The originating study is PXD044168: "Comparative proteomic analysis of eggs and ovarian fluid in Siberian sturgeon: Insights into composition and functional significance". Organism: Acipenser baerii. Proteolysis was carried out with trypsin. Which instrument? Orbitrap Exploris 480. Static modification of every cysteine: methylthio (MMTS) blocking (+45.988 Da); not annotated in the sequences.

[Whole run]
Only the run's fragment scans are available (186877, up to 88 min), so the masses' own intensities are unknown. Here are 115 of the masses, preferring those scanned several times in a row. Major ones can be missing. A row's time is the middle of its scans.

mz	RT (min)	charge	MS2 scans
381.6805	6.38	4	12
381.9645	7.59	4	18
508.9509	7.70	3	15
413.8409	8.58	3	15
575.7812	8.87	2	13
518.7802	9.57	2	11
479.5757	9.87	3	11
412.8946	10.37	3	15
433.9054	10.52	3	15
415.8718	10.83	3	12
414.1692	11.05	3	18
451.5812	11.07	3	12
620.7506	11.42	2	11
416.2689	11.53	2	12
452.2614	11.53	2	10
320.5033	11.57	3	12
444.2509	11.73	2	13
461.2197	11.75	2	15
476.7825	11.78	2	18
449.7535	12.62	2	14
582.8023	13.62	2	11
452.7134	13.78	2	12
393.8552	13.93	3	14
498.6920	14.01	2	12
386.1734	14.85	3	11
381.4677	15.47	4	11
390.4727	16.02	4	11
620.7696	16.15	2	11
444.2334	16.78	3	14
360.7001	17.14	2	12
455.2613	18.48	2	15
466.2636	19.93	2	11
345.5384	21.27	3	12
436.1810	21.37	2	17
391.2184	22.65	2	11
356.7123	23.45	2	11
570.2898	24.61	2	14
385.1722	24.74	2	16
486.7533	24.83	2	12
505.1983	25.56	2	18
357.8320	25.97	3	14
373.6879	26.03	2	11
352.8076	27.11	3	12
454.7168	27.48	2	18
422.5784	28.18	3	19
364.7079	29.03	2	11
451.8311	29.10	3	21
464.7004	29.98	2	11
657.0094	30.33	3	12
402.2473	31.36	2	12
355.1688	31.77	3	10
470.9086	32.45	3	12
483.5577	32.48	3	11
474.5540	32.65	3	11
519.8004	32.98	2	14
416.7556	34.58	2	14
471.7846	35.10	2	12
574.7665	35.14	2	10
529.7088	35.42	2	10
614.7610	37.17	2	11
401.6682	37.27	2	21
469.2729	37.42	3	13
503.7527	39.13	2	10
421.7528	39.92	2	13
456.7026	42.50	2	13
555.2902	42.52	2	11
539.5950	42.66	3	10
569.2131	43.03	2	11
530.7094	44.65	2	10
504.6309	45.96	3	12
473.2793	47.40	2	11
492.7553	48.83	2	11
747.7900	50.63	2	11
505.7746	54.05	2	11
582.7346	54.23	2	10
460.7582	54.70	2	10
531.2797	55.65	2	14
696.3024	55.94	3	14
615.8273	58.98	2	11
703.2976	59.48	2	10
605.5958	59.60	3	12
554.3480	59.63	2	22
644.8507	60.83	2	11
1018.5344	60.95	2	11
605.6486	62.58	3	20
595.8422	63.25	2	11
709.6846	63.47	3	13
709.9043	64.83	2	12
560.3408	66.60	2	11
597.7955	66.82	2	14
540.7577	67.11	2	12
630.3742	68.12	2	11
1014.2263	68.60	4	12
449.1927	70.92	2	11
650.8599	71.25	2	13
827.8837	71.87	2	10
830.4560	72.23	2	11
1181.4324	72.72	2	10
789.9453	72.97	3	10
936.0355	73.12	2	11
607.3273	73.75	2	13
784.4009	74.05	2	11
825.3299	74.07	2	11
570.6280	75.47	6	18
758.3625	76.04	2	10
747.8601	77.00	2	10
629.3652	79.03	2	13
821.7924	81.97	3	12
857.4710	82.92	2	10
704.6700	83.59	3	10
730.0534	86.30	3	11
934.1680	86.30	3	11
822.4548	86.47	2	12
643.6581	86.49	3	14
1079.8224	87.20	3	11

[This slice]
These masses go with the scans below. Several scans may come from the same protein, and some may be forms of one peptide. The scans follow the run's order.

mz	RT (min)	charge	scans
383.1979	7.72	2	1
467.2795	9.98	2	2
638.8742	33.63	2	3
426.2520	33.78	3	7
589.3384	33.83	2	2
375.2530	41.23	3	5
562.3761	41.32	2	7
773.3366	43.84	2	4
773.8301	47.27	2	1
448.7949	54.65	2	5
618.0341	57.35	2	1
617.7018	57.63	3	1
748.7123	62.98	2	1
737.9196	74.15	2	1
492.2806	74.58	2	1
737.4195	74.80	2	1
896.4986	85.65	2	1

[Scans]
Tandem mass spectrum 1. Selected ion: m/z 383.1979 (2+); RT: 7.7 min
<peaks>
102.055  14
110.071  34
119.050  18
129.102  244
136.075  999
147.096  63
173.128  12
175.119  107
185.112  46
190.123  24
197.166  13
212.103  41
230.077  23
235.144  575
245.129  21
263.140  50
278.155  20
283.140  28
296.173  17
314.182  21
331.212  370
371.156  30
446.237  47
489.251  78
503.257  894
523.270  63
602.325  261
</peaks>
Proposed peptide: YVGDGVR
How sure: 99%
Peak assignments: 136.075: Y immonium, 175.119: y1, 230.077: GDG internal, 235.144: a2, 245.129: b2-H2O, 263.140: b2, 314.182: y3-NH3, 331.212: y3, 446.237: y4, 503.257: y5, 602.325: y6

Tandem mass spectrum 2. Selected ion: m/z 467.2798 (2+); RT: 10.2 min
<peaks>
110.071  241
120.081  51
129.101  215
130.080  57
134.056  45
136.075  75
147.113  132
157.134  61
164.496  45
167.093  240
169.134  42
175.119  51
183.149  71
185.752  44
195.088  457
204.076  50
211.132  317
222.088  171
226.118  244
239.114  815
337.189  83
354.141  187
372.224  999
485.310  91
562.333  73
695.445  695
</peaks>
Proposed peptide: THPLIPQK
How sure: 98%
Peak assignments: 110.071: H immonium, 129.101: y1-H2O, 147.113: y1, 226.118: PQ internal, 239.114: b2, 372.224: y3, 485.310: y4, 562.333: b5, 695.445: y6

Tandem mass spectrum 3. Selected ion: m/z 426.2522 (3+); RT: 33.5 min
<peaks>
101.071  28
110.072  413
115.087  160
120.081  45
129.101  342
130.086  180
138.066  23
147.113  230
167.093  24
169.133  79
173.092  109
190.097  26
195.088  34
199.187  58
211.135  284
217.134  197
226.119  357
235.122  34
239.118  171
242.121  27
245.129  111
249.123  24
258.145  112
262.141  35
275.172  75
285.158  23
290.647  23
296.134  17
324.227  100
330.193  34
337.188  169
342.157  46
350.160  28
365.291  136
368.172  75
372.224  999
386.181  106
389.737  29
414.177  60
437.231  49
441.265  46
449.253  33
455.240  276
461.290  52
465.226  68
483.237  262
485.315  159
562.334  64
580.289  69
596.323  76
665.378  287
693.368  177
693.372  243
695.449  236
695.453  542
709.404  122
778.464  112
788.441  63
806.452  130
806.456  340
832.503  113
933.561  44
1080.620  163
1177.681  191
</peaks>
Relative to scan 2, the neutral mass is about 343.19 Da heavier. The peaks in common include scan 2's y1, y3, y4 and y6.
Proposed peptide: VPFTHPLIPQK
How sure: 99%
Peak assignments: 101.071: Q immonium, 110.072: H immonium, 120.081: F immonium, 129.101: y1-H2O, 130.086: y1-NH3, 147.113: y1, 169.133: a2, 258.145: y2-NH3, 275.172: y2, 324.227: PLI internal, 368.172: FTH-H2O internal, 372.224: y3, 386.181: FTH internal, 449.253: THPL internal, 461.290: HPLI internal, 483.237: PFTH internal, 485.315: y4, 580.289: PFTHP internal, 693.372: PFTHPL internal, 695.449: y6, 832.503: y7, 933.561: y8, 1080.620: y9, 1177.681: y10

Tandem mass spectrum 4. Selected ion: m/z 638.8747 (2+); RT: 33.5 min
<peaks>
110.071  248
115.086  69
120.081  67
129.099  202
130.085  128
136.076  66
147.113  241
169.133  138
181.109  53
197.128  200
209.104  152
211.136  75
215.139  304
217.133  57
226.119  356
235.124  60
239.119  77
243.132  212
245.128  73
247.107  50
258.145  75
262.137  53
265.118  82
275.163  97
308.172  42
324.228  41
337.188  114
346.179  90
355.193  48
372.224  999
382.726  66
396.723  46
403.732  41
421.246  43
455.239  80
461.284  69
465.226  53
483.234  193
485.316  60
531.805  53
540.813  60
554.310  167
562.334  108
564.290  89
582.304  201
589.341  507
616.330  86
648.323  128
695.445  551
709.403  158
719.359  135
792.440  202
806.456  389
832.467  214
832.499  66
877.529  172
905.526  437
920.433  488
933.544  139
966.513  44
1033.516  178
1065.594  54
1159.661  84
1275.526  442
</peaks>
The same neutral mass as scan 3, in a different charge state and at about the same time. Recurring here: that scan's y1, y3, y6, y7 and y8.
Proposed peptide: VPFTHPLIPQK
How sure: 99%
Peak assignments: 110.071: H immonium, 120.081: F immonium, 130.085: y1-NH3, 147.113: y1, 169.133: a2, 197.128: b2, 217.133: PF-CO internal, 226.119: PQ internal, 245.128: PF internal, 258.145: y2-NH3, 324.228: PLI internal, 355.193: y3-NH3, 372.224: y3, 396.723: b7++, 461.284: HPLI internal, 483.234: PFTH internal, 531.805: y9-H2O++, 540.813: y9++, 554.310: a5, 564.290: b5-H2O, 582.304: b5, 589.341: y10++, 695.445: y6, 792.440: b7, 832.499: y7, 877.529: a8, 905.526: b8, 933.544: y8, 1159.661: y10-H2O

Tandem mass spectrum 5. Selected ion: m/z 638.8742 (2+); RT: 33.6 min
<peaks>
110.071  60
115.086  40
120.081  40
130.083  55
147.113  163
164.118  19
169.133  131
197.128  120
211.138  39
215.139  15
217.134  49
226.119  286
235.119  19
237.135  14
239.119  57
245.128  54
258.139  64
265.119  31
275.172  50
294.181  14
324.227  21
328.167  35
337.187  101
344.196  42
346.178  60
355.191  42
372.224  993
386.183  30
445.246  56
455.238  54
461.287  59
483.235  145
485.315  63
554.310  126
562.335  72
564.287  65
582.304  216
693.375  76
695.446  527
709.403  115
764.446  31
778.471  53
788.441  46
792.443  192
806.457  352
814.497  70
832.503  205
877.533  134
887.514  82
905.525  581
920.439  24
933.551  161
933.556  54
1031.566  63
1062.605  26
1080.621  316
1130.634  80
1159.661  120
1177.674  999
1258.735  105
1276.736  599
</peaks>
Same neutral mass as scan 3, in a different charge state and at about the same time. Shared peaks include that scan's y2, y3, y4, y6, y7, y8, y9 and y10.
Proposed peptide: VPFTHPLIPQK
How sure: 99%
Peak assignments: 110.071: H immonium, 120.081: F immonium, 147.113: y1, 169.133: a2, 197.128: b2, 217.134: PF-CO internal, 226.119: PQ internal, 235.119: HP internal, 245.128: PF internal, 275.172: y2, 324.227: PLI internal, 328.167: PFT-H2O internal, 344.196: b3, 346.178: PFT internal, 372.224: y3, 386.183: FTH internal, 445.246: b4, 461.287: HPLI internal, 483.235: PFTH internal, 485.315: y4, 554.310: a5, 564.287: b5-H2O, 582.304: b5, 693.375: PFTHPL internal, 695.446: y6, 764.446: a7, 792.443: b7, 832.503: y7, 877.533: a8, 887.514: b8-H2O, 905.525: b8, 933.551: y8, 1062.605: y9-H2O, 1080.621: y9, 1130.634: b10, 1159.661: y10-H2O, 1177.674: y10, 1276.736: parent

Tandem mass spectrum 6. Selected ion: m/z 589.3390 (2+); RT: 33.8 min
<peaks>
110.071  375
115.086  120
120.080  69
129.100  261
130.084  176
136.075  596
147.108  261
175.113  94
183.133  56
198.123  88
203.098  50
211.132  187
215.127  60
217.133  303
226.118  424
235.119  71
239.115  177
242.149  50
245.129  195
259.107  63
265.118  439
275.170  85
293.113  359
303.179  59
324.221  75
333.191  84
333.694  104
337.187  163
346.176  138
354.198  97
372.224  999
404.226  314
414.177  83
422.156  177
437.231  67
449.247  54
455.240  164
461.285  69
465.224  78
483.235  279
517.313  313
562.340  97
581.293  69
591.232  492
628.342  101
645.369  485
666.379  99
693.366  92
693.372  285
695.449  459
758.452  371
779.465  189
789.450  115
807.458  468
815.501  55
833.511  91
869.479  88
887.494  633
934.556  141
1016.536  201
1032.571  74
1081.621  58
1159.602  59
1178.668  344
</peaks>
Compared with scan 5, this peptide measures about 99.07 Da lighter. Shared peaks include scan 5's y2, y3 and y6. Moved by the same mass: scan 5's b3 to 245.129 (b2 here), b4 to 346.176 (b3 here), b5 to 483.235 (b4 here), b7 to 693.372 (b6 here).
Proposed peptide: PFTHPLIPQK
How sure: 99%
Peak assignments: 110.071: H immonium, 120.080: F immonium, 130.084: y1-NH3, 217.133: a2, 245.129: b2, 275.170: y2, 346.176: b3, 372.224: y3, 449.247: THPL internal, 455.240: a4, 461.285: HPLI internal, 465.224: b4-H2O, 483.235: b4, 693.372: b6, 695.449: y6

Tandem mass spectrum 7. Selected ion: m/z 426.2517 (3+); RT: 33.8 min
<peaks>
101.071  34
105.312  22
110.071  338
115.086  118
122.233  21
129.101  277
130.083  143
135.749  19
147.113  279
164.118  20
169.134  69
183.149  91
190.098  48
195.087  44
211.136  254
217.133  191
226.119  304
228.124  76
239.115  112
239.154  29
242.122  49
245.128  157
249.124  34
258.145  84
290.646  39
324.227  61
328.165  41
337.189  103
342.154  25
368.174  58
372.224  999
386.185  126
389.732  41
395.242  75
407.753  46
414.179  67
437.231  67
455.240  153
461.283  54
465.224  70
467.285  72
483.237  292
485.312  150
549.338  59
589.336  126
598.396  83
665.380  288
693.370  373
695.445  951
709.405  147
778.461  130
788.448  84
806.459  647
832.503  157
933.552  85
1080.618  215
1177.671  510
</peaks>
Same neutral mass as scan 5, in a different charge state and at about the same time. Recurring here: scan 5's y1, y3, y4, y6, y7, y8, y9 and y10.
Proposed peptide: VPFTHPLIPQK
How sure: 99%
Peak assignments: 101.071: Q immonium, 110.071: H immonium, 129.101: y1-H2O, 147.113: y1, 169.134: a2, 217.133: PF-CO internal, 226.119: PQ internal, 239.115: TH internal, 245.128: PF internal, 249.124: FT internal, 258.145: y2-NH3, 324.227: PLI internal, 368.174: FTH-H2O internal, 372.224: y3, 386.185: FTH internal, 467.285: y8++, 483.237: PFTH internal, 485.312: y4, 549.338: PLIPQ internal, 589.336: y10++, 598.396: y5, 693.370: PFTHPL internal, 695.445: y6, 832.503: y7, 933.552: y8, 1080.618: y9, 1177.671: y10

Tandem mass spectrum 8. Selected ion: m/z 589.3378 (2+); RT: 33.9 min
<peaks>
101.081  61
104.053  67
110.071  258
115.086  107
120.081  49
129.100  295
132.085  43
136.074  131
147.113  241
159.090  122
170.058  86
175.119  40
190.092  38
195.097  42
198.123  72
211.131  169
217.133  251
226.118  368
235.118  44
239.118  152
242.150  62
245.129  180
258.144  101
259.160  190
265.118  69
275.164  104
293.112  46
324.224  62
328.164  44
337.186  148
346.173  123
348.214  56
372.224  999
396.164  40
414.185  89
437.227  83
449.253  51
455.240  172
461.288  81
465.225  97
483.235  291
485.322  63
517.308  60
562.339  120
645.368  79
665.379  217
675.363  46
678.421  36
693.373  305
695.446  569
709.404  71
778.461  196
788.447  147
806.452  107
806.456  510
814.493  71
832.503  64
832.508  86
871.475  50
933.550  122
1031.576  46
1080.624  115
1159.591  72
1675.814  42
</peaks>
The same precursor as scan 6 and at about the same time. Shared peaks include that scan's b2, b3, b4, b6, y3 and y6.
Proposed peptide: PFTHPLIPQK
How sure: 99%
Peak assignments: 110.071: H immonium, 120.081: F immonium, 147.113: y1, 198.123: PQ-CO internal, 217.133: a2, 226.118: PQ internal, 235.118: HP internal, 245.129: b2, 258.144: y2-NH3, 328.164: b3-H2O, 346.173: b3, 372.224: y3, 449.253: THPL internal, 455.240: a4, 461.288: HPLI internal, 465.225: b4-H2O, 483.235: b4, 665.379: a6, 675.363: b6-H2O, 678.421: y6-NH3, 693.373: b6, 695.446: y6, 778.461: a7, 788.447: b7-H2O, 806.456: b7, 832.503: y7, 933.550: y8, 1031.576: b9, 1080.624: y9

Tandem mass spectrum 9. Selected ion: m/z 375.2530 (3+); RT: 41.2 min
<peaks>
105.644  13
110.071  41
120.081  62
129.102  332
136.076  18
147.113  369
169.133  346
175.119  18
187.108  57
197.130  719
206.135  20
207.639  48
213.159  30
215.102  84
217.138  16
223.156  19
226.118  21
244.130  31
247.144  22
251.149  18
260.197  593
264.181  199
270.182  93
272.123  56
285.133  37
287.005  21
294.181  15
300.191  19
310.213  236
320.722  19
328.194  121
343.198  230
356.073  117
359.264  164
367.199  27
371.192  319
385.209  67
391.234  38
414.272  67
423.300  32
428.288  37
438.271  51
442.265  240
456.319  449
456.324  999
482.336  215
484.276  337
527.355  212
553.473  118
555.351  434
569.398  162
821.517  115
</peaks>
Proposed peptide: VKDVILPVIK
How sure: 99%
Peak assignments: 129.102: y1-H2O, 147.113: y1, 260.197: y2, 310.213: LPV internal, 343.198: b3, 359.264: y3, 414.272: a4, 423.300: VILP internal, 442.265: b4, 456.319: y4, 527.355: a5, 555.351: b5, 569.398: y5

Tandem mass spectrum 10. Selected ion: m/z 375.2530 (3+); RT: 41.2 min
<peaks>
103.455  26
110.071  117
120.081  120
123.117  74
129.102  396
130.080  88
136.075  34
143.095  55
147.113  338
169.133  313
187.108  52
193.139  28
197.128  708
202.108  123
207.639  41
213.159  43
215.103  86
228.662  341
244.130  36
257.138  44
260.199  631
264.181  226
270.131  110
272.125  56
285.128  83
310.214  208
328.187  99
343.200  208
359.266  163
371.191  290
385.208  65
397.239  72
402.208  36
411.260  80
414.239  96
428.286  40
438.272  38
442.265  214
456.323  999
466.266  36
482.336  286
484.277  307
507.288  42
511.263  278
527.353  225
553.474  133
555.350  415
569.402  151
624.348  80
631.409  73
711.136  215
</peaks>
The same precursor as scan 9 and at about the same time. Shared peaks include that scan's b3, b4, b5, y1, y2, y3, y4 and y5.
Proposed peptide: VKDVILPVIK
How sure: 99%
Peak assignments: 129.102: y1-H2O, 147.113: y1, 228.662: y4++, 260.199: y2, 310.214: LPV internal, 328.187: DVI internal, 343.200: b3, 359.266: y3, 442.265: b4, 456.323: y4, 527.353: a5, 555.350: b5, 569.402: y5

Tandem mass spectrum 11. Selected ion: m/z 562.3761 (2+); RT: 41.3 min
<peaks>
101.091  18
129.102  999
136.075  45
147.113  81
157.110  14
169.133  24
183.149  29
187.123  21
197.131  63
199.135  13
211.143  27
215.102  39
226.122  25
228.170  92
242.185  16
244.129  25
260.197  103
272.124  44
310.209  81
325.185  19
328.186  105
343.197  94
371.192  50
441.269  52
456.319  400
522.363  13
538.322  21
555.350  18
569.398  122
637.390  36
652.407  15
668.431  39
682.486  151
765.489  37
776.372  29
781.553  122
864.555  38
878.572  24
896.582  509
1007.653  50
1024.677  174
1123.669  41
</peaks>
Same neutral mass as scan 9, at another charge and at about the same time. The peaks in common include that scan's b3, b5, y1, y2, y4 and y5.
Proposed peptide: VKDVILPVIK
How sure: 99%
Peak assignments: 129.102: y1-H2O, 147.113: y1, 211.143: b2-NH3, 215.102: DV internal, 228.170: b2, 242.185: y2-H2O, 244.129: KD internal, 260.197: y2, 325.185: b3-H2O, 328.186: DVI internal, 343.197: b3, 441.269: DVIL internal, 456.319: y4, 538.322: b5-NH3, 555.350: b5, 569.398: y5, 668.431: b6, 682.486: y6, 765.489: b7, 781.553: y7, 864.555: b8, 878.572: y8-H2O, 896.582: y8, 1007.653: y9-NH3, 1024.677: y9

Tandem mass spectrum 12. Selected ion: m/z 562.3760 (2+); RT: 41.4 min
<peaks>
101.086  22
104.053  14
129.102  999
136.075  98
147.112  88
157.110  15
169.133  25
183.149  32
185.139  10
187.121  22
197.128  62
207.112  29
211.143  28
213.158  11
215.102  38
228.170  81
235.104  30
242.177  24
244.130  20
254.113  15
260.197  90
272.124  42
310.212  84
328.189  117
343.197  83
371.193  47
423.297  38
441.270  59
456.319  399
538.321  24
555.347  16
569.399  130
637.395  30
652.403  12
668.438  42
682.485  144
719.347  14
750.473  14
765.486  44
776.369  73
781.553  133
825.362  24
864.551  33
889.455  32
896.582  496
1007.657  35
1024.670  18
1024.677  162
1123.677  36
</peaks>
The same precursor as scan 11 and at about the same time. Recurring here: scan 11's y1, y2, y4, y5, y6, y7, y8 and y9.
Proposed peptide: VKDVILPVIK
How sure: 99%
Peak assignments: 129.102: y1-H2O, 147.112: y1, 169.133: PV-CO internal, 197.128: PV internal, 211.143: b2-NH3, 213.158: VI internal, 215.102: DV internal, 228.170: b2, 244.130: KD internal, 260.197: y2, 310.212: LPV internal, 343.197: b3, 423.297: VILP internal, 441.270: DVIL internal, 456.319: y4, 538.321: b5-NH3, 555.347: b5, 569.399: y5, 668.438: b6, 682.485: y6, 765.486: b7, 781.553: y7, 864.551: b8, 896.582: y8, 1007.657: y9-NH3, 1024.677: y9

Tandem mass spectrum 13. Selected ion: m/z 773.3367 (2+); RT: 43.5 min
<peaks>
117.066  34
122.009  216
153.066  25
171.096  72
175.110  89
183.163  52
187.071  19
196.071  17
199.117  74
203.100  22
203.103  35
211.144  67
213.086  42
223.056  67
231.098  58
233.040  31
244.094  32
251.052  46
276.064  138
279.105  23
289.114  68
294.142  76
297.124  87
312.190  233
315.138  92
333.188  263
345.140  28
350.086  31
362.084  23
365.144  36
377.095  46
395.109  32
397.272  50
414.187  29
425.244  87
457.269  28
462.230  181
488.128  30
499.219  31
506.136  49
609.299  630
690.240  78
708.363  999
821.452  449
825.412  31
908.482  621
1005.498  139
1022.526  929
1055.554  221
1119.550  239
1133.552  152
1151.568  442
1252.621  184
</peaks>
Proposed peptide: GSCTENSIVFEGTR
How sure: 99%
Peak assignments: 117.066: a2, 187.071: EG internal, 203.103: TE-CO internal, 213.086: TE-H2O internal, 223.056: CT-CO internal, 231.098: TE internal, 233.040: CT-H2O internal, 244.094: EN internal, 251.052: CT internal, 333.188: y3, 345.140: TEN internal, 377.095: b4-H2O, 395.109: b4, 462.230: y4, 506.136: b5-H2O, 609.299: y5, 708.363: y6, 821.452: y7, 908.482: y8, 1005.498: y9-NH3, 1022.526: y9, 1133.552: y10-H2O, 1151.568: y10, 1252.621: y11

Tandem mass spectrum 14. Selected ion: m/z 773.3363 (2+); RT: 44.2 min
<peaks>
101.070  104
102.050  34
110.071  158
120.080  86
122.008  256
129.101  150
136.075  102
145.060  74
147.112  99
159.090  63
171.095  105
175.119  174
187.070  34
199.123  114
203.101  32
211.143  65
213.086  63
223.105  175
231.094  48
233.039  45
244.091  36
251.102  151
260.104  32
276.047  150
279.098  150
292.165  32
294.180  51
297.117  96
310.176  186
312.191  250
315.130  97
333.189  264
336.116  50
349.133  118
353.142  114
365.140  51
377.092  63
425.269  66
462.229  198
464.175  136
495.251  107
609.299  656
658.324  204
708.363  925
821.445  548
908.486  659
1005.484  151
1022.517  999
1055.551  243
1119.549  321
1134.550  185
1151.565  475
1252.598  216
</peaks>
Same precursor as scan 13. Recurring here: that scan's y4, y5, y6, y7, y8, y9, y10 and y11.
Proposed peptide: GSCTENSIVFEGTR
How sure: 99%
Peak assignments: 120.080: F immonium, 145.060: b2, 175.119: y1, 187.070: EG internal, 203.101: TE-CO internal, 213.086: TE-H2O internal, 231.094: TE internal, 244.091: EN internal, 276.047: b3-H2O, 333.189: y3, 377.092: b4-H2O, 462.229: y4, 609.299: y5, 708.363: y6, 821.445: y7, 908.486: y8, 1005.484: y9-NH3, 1022.517: y9, 1134.550: y10-NH3, 1151.565: y10, 1252.598: y11

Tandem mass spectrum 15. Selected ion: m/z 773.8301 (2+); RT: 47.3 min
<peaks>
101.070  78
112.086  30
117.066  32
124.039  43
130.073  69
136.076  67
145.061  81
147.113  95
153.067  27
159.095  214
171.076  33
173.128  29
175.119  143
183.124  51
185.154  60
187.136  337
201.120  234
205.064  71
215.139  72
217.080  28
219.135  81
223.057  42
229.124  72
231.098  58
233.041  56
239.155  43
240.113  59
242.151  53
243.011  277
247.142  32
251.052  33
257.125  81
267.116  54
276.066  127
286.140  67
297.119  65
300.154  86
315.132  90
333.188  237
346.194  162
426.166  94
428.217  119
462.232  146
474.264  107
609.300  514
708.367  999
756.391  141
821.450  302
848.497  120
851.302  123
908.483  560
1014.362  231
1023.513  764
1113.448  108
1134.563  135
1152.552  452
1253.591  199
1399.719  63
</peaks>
Compared with scan 13, this peptide measures about 0.99 Da heavier. Shared peaks include scan 13's y3, y4, y5, y6, y7 and y8. Moved by the same mass: that scan's y9 to 1023.513, y10 to 1152.552, y11 to 1253.591.
Proposed peptide: GSCTEN[Deamidated]SIVFEGTR
How sure: 99%
Peak assignments: 112.086: R-NH3 immonium, 117.066: a2, 145.061: b2, 175.119: y1, 223.057: CT-CO internal, 231.098: TE internal, 233.041: CT-H2O internal, 251.052: CT internal, 333.188: y3, 462.232: y4, 609.300: y5, 708.367: y6, 821.450: y7, 908.483: y8, 1023.513: y9, 1152.552: y10, 1253.591: y11

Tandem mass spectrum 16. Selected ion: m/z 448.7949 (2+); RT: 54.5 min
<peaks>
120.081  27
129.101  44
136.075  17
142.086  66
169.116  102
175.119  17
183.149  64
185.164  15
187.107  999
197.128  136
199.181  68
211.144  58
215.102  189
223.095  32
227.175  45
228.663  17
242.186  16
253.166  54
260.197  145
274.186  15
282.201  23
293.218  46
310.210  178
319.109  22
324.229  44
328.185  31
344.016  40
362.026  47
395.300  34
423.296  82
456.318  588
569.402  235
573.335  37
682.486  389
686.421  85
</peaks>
Compared with scan 9, the neutral mass is about 227.16 Da lighter. Recurring here: scan 9's y2, y4 and y5. Moved by the same mass: that scan's b4 to 215.102 (b2 here), b5 to 328.185 (b3 here).
Proposed peptide: DVILPVIK
How sure: 70%
Peak assignments: 129.101: y1-H2O, 183.149: LP-CO internal, 187.107: a2, 197.128: PV internal, 199.181: IL-CO internal, 211.144: LP internal, 215.102: b2, 227.175: IL internal, 228.663: y4++, 242.186: y2-H2O, 260.197: y2, 310.210: LPV internal, 324.229: ILP internal, 328.185: b3, 423.296: VILP internal, 456.318: y4, 569.402: y5, 682.486: y6

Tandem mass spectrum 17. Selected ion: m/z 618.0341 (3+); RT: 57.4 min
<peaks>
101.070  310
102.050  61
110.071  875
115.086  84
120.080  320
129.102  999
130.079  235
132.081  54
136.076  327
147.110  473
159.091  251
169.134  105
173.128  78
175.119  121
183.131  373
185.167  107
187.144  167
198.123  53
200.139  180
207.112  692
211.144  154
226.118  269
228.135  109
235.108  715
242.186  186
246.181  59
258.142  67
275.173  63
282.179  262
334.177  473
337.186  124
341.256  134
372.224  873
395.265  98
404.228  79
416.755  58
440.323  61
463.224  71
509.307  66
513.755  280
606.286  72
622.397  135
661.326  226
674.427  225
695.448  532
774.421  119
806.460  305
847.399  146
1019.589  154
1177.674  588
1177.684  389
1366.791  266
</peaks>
Proposed peptide: SFVLKVPFTHPLIPQK picked at isotope +1
How sure: 99%
Peak assignments: 101.070: Q immonium, 110.071: H immonium, 120.080: F immonium, 129.102: y1-H2O, 147.110: y1, 198.123: PQ-CO internal, 207.112: a2, 211.144: PL internal, 226.118: PQ internal, 235.108: b2, 242.186: LK internal, 258.142: y2-NH3, 275.173: y2, 334.177: b3, 341.256: VLK internal, 372.224: y3, 416.755: y7++, 440.323: VLKV internal, 674.427: b6, 695.448: y6, 1019.589: b9, 1177.674: y10, 1366.791: b12

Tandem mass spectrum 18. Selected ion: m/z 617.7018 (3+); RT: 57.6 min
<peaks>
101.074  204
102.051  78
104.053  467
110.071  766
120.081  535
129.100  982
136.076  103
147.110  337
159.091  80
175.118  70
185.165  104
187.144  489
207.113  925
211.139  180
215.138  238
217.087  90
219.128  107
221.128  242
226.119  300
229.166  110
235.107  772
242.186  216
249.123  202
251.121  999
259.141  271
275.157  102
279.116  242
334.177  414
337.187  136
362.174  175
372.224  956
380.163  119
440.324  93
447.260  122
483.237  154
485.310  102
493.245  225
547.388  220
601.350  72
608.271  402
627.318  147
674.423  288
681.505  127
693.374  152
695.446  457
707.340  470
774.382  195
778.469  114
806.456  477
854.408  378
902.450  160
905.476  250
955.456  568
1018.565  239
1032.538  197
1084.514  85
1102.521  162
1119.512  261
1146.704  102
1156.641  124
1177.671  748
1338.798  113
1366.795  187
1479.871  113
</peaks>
Relative to scan 4, the neutral mass is about 574.35 Da heavier. The peaks in common include that scan's y3 and y6. Moved by the same mass: scan 4's b5 to 1156.641 (b10 here), b7 to 1366.795 (b12 here), b8 to 1479.871 (b13 here).
Proposed peptide: SFVLKVPFTHPLIPQK
How sure: 90%
Peak assignments: 110.071: H immonium, 120.081: F immonium, 207.113: a2, 235.107: b2, 334.177: b3, 372.224: y3, 440.324: VLKV internal, 447.260: b4, 483.237: PFTH internal, 485.310: y4, 674.423: b6, 693.374: PFTHPL internal, 695.446: y6, 1156.641: b10, 1177.671: y10, 1338.798: a12, 1366.795: b12, 1479.871: b13

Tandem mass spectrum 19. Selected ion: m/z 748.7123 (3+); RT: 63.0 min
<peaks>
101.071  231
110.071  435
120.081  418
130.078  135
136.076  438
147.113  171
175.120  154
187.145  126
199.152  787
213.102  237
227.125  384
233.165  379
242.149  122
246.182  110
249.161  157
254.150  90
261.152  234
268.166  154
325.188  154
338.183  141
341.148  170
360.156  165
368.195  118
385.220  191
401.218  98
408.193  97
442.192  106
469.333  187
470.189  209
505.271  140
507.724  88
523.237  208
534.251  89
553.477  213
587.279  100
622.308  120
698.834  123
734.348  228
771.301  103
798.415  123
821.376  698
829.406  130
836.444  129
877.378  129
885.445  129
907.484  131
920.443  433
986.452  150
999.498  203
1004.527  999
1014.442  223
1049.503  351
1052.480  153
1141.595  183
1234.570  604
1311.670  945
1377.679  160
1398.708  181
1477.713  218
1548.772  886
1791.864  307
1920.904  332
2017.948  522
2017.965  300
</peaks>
Proposed peptide: ILPENEPYFHPATIVCQVK
How sure: 99%
Peak assignments: 101.071: Q immonium, 110.071: H immonium, 120.081: F immonium, 136.076: Y immonium, 147.113: y1, 246.182: y2, 341.148: PEN internal, 368.195: y6++, 408.193: PYF internal, 470.189: PENE internal, 523.237: y4, 622.308: y5, 836.444: y7, 907.484: y8, 1004.527: y9, 1049.503: b18++, 1141.595: y10, 1548.772: y13, 1791.864: y15, 1920.904: y16, 2017.948: y17

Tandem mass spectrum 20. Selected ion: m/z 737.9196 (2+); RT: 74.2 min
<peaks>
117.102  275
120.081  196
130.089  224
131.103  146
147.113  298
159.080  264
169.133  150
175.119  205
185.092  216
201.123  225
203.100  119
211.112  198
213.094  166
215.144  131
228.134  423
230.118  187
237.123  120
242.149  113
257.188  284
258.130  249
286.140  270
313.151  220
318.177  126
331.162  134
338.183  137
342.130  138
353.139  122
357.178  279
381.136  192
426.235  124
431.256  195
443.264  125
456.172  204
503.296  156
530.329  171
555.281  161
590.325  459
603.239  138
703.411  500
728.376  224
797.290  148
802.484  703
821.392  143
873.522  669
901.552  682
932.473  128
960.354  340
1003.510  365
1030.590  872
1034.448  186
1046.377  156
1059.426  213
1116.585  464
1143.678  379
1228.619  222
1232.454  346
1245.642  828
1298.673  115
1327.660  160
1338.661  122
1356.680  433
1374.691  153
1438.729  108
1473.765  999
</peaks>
Proposed peptide: SAATLEVVLSSIQR picked at isotope +1
How sure: 99%
Peak assignments: 175.119: y1, 230.118: b3, 313.151: b4-H2O, 331.162: b4, 426.235: b5-H2O, 503.296: y4, 555.281: b6-H2O, 590.325: y5, 703.411: y6, 802.484: y7, 901.552: y8, 1030.590: y9, 1143.678: y10

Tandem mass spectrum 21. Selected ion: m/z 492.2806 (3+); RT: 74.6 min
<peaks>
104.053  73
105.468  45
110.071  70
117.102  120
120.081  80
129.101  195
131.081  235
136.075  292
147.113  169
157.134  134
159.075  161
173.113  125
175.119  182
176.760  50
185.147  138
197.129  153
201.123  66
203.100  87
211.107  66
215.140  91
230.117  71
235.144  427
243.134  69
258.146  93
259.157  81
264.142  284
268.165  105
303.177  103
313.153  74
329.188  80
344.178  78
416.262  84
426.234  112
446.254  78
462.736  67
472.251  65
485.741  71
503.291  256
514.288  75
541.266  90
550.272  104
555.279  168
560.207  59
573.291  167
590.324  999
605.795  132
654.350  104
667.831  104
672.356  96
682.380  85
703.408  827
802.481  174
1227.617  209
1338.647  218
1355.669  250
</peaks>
Proposed peptide: SAATLEVVLSSIQR picked at isotope +1
How sure: 99%
Peak assignments: 131.081: a2, 159.075: b2, 175.119: y1, 197.129: TL-H2O internal, 201.123: LS internal, 215.140: TL internal, 230.117: b3, 243.134: LE internal, 303.177: y2, 313.153: b4-H2O, 344.178: TLE internal, 416.262: y3, 426.234: b5-H2O, 503.291: y4, 555.279: b6-H2O, 573.291: b6, 590.324: y5, 654.350: b7-H2O, 672.356: b7, 703.408: y6, 802.481: y7

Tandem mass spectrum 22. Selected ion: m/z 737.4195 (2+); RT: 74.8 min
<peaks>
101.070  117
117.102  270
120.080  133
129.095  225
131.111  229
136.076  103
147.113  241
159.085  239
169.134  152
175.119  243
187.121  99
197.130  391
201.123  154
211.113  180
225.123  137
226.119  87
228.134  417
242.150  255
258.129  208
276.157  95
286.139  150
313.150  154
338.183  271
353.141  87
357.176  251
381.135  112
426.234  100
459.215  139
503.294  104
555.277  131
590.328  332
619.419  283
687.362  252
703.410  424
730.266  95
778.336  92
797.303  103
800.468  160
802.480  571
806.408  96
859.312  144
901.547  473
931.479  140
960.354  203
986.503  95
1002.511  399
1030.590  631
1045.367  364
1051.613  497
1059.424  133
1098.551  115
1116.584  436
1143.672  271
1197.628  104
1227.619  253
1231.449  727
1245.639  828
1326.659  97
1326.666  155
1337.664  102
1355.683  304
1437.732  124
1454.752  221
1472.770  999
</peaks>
Proposed peptide: SAATLEVVLSSIQR
How sure: 99%
Peak assignments: 101.070: Q immonium, 175.119: y1, 313.150: b4-H2O, 426.234: b5-H2O, 503.294: y4, 555.277: b6-H2O, 590.328: y5, 703.410: y6, 802.480: y7, 901.547: y8, 1030.590: y9, 1143.672: y10

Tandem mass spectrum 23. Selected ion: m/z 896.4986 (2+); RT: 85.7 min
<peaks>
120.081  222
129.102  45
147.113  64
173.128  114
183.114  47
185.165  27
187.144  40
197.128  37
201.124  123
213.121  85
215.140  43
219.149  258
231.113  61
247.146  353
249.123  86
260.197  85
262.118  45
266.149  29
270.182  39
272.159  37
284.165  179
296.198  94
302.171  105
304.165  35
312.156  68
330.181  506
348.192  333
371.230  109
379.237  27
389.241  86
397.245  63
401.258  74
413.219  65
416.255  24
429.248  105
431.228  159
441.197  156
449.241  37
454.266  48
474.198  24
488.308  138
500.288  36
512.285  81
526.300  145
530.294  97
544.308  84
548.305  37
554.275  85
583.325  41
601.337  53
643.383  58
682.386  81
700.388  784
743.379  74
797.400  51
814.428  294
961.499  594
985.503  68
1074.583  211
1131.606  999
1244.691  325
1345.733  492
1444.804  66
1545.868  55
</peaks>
Proposed peptide: VFTVTLGIFNPDVELK
How sure: 99%
Peak assignments: 120.081: F immonium, 129.102: y1-H2O, 147.113: y1, 173.128: TV-CO internal, 183.114: TV-H2O internal, 187.144: TL-CO internal, 197.128: TL-H2O internal, 201.124: TV internal, 215.140: TL internal, 219.149: a2, 231.113: FT-H2O internal, 247.146: b2, 249.123: FT internal, 260.197: y2, 262.118: FN internal, 272.159: TLG internal, 302.171: TVT internal, 312.156: PDV internal, 330.181: b3-H2O, 348.192: b3, 371.230: y3-H2O, 389.241: y3, 429.248: b4-H2O, 441.197: PDVE internal, 449.241: FTVT internal, 474.198: FNPD internal, 488.308: y4, 530.294: b5-H2O, 548.305: b5, 643.383: b6-H2O, 700.388: y6, 797.400: y7-NH3, 814.428: y7, 961.499: y8, 1074.583: y9, 1131.606: y10, 1244.691: y11, 1345.733: y12, 1444.804: y13

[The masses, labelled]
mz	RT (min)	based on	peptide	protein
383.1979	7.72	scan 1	YVGDGVR	ZPAX
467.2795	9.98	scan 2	THPLIPQK	ZPAX
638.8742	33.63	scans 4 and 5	VPFTHPLIPQK	ZPAX
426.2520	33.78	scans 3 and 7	VPFTHPLIPQK	ZPAX
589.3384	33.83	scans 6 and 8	PFTHPLIPQK	ZPAX
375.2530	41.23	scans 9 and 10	VKDVILPVIK	ZPAX
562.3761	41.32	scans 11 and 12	VKDVILPVIK	ZPAX
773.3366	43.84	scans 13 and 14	GSCTENSIVFEGTR	ZPAX
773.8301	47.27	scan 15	GSCTEN[Deamidated]SIVFEGTR	ZPAX
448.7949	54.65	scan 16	DVILPVIK (uncertain)	ZPAX, if the peptide is right
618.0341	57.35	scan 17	SFVLKVPFTHPLIPQK picked at isotope +1	ZPAX
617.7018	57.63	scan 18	SFVLKVPFTHPLIPQK	ZPAX
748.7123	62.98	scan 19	ILPENEPYFHPATIVCQVK	ZPAX
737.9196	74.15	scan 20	SAATLEVVLSSIQR picked at isotope +1	ZPAX
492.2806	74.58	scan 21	SAATLEVVLSSIQR picked at isotope +1	ZPAX
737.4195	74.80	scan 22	SAATLEVVLSSIQR	ZPAX
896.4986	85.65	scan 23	VFTVTLGIFNPDVELK	ZPAX

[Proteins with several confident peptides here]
- Scans 1, 2, 3, 4, 5, 6, 7, 8, 9, 10, 11, 12, 13, 14, 15, 17, 18, 19, 20, 21, 22 and 23: 10 peptides of Zona pellucida AX (ZPAX, A0A1S6PDB2, Acipenser ruthenus). These scans cover residues 271-286, 318-340, 352-392 and 457-470 of its 832 residues. Scan 16 may belong here too.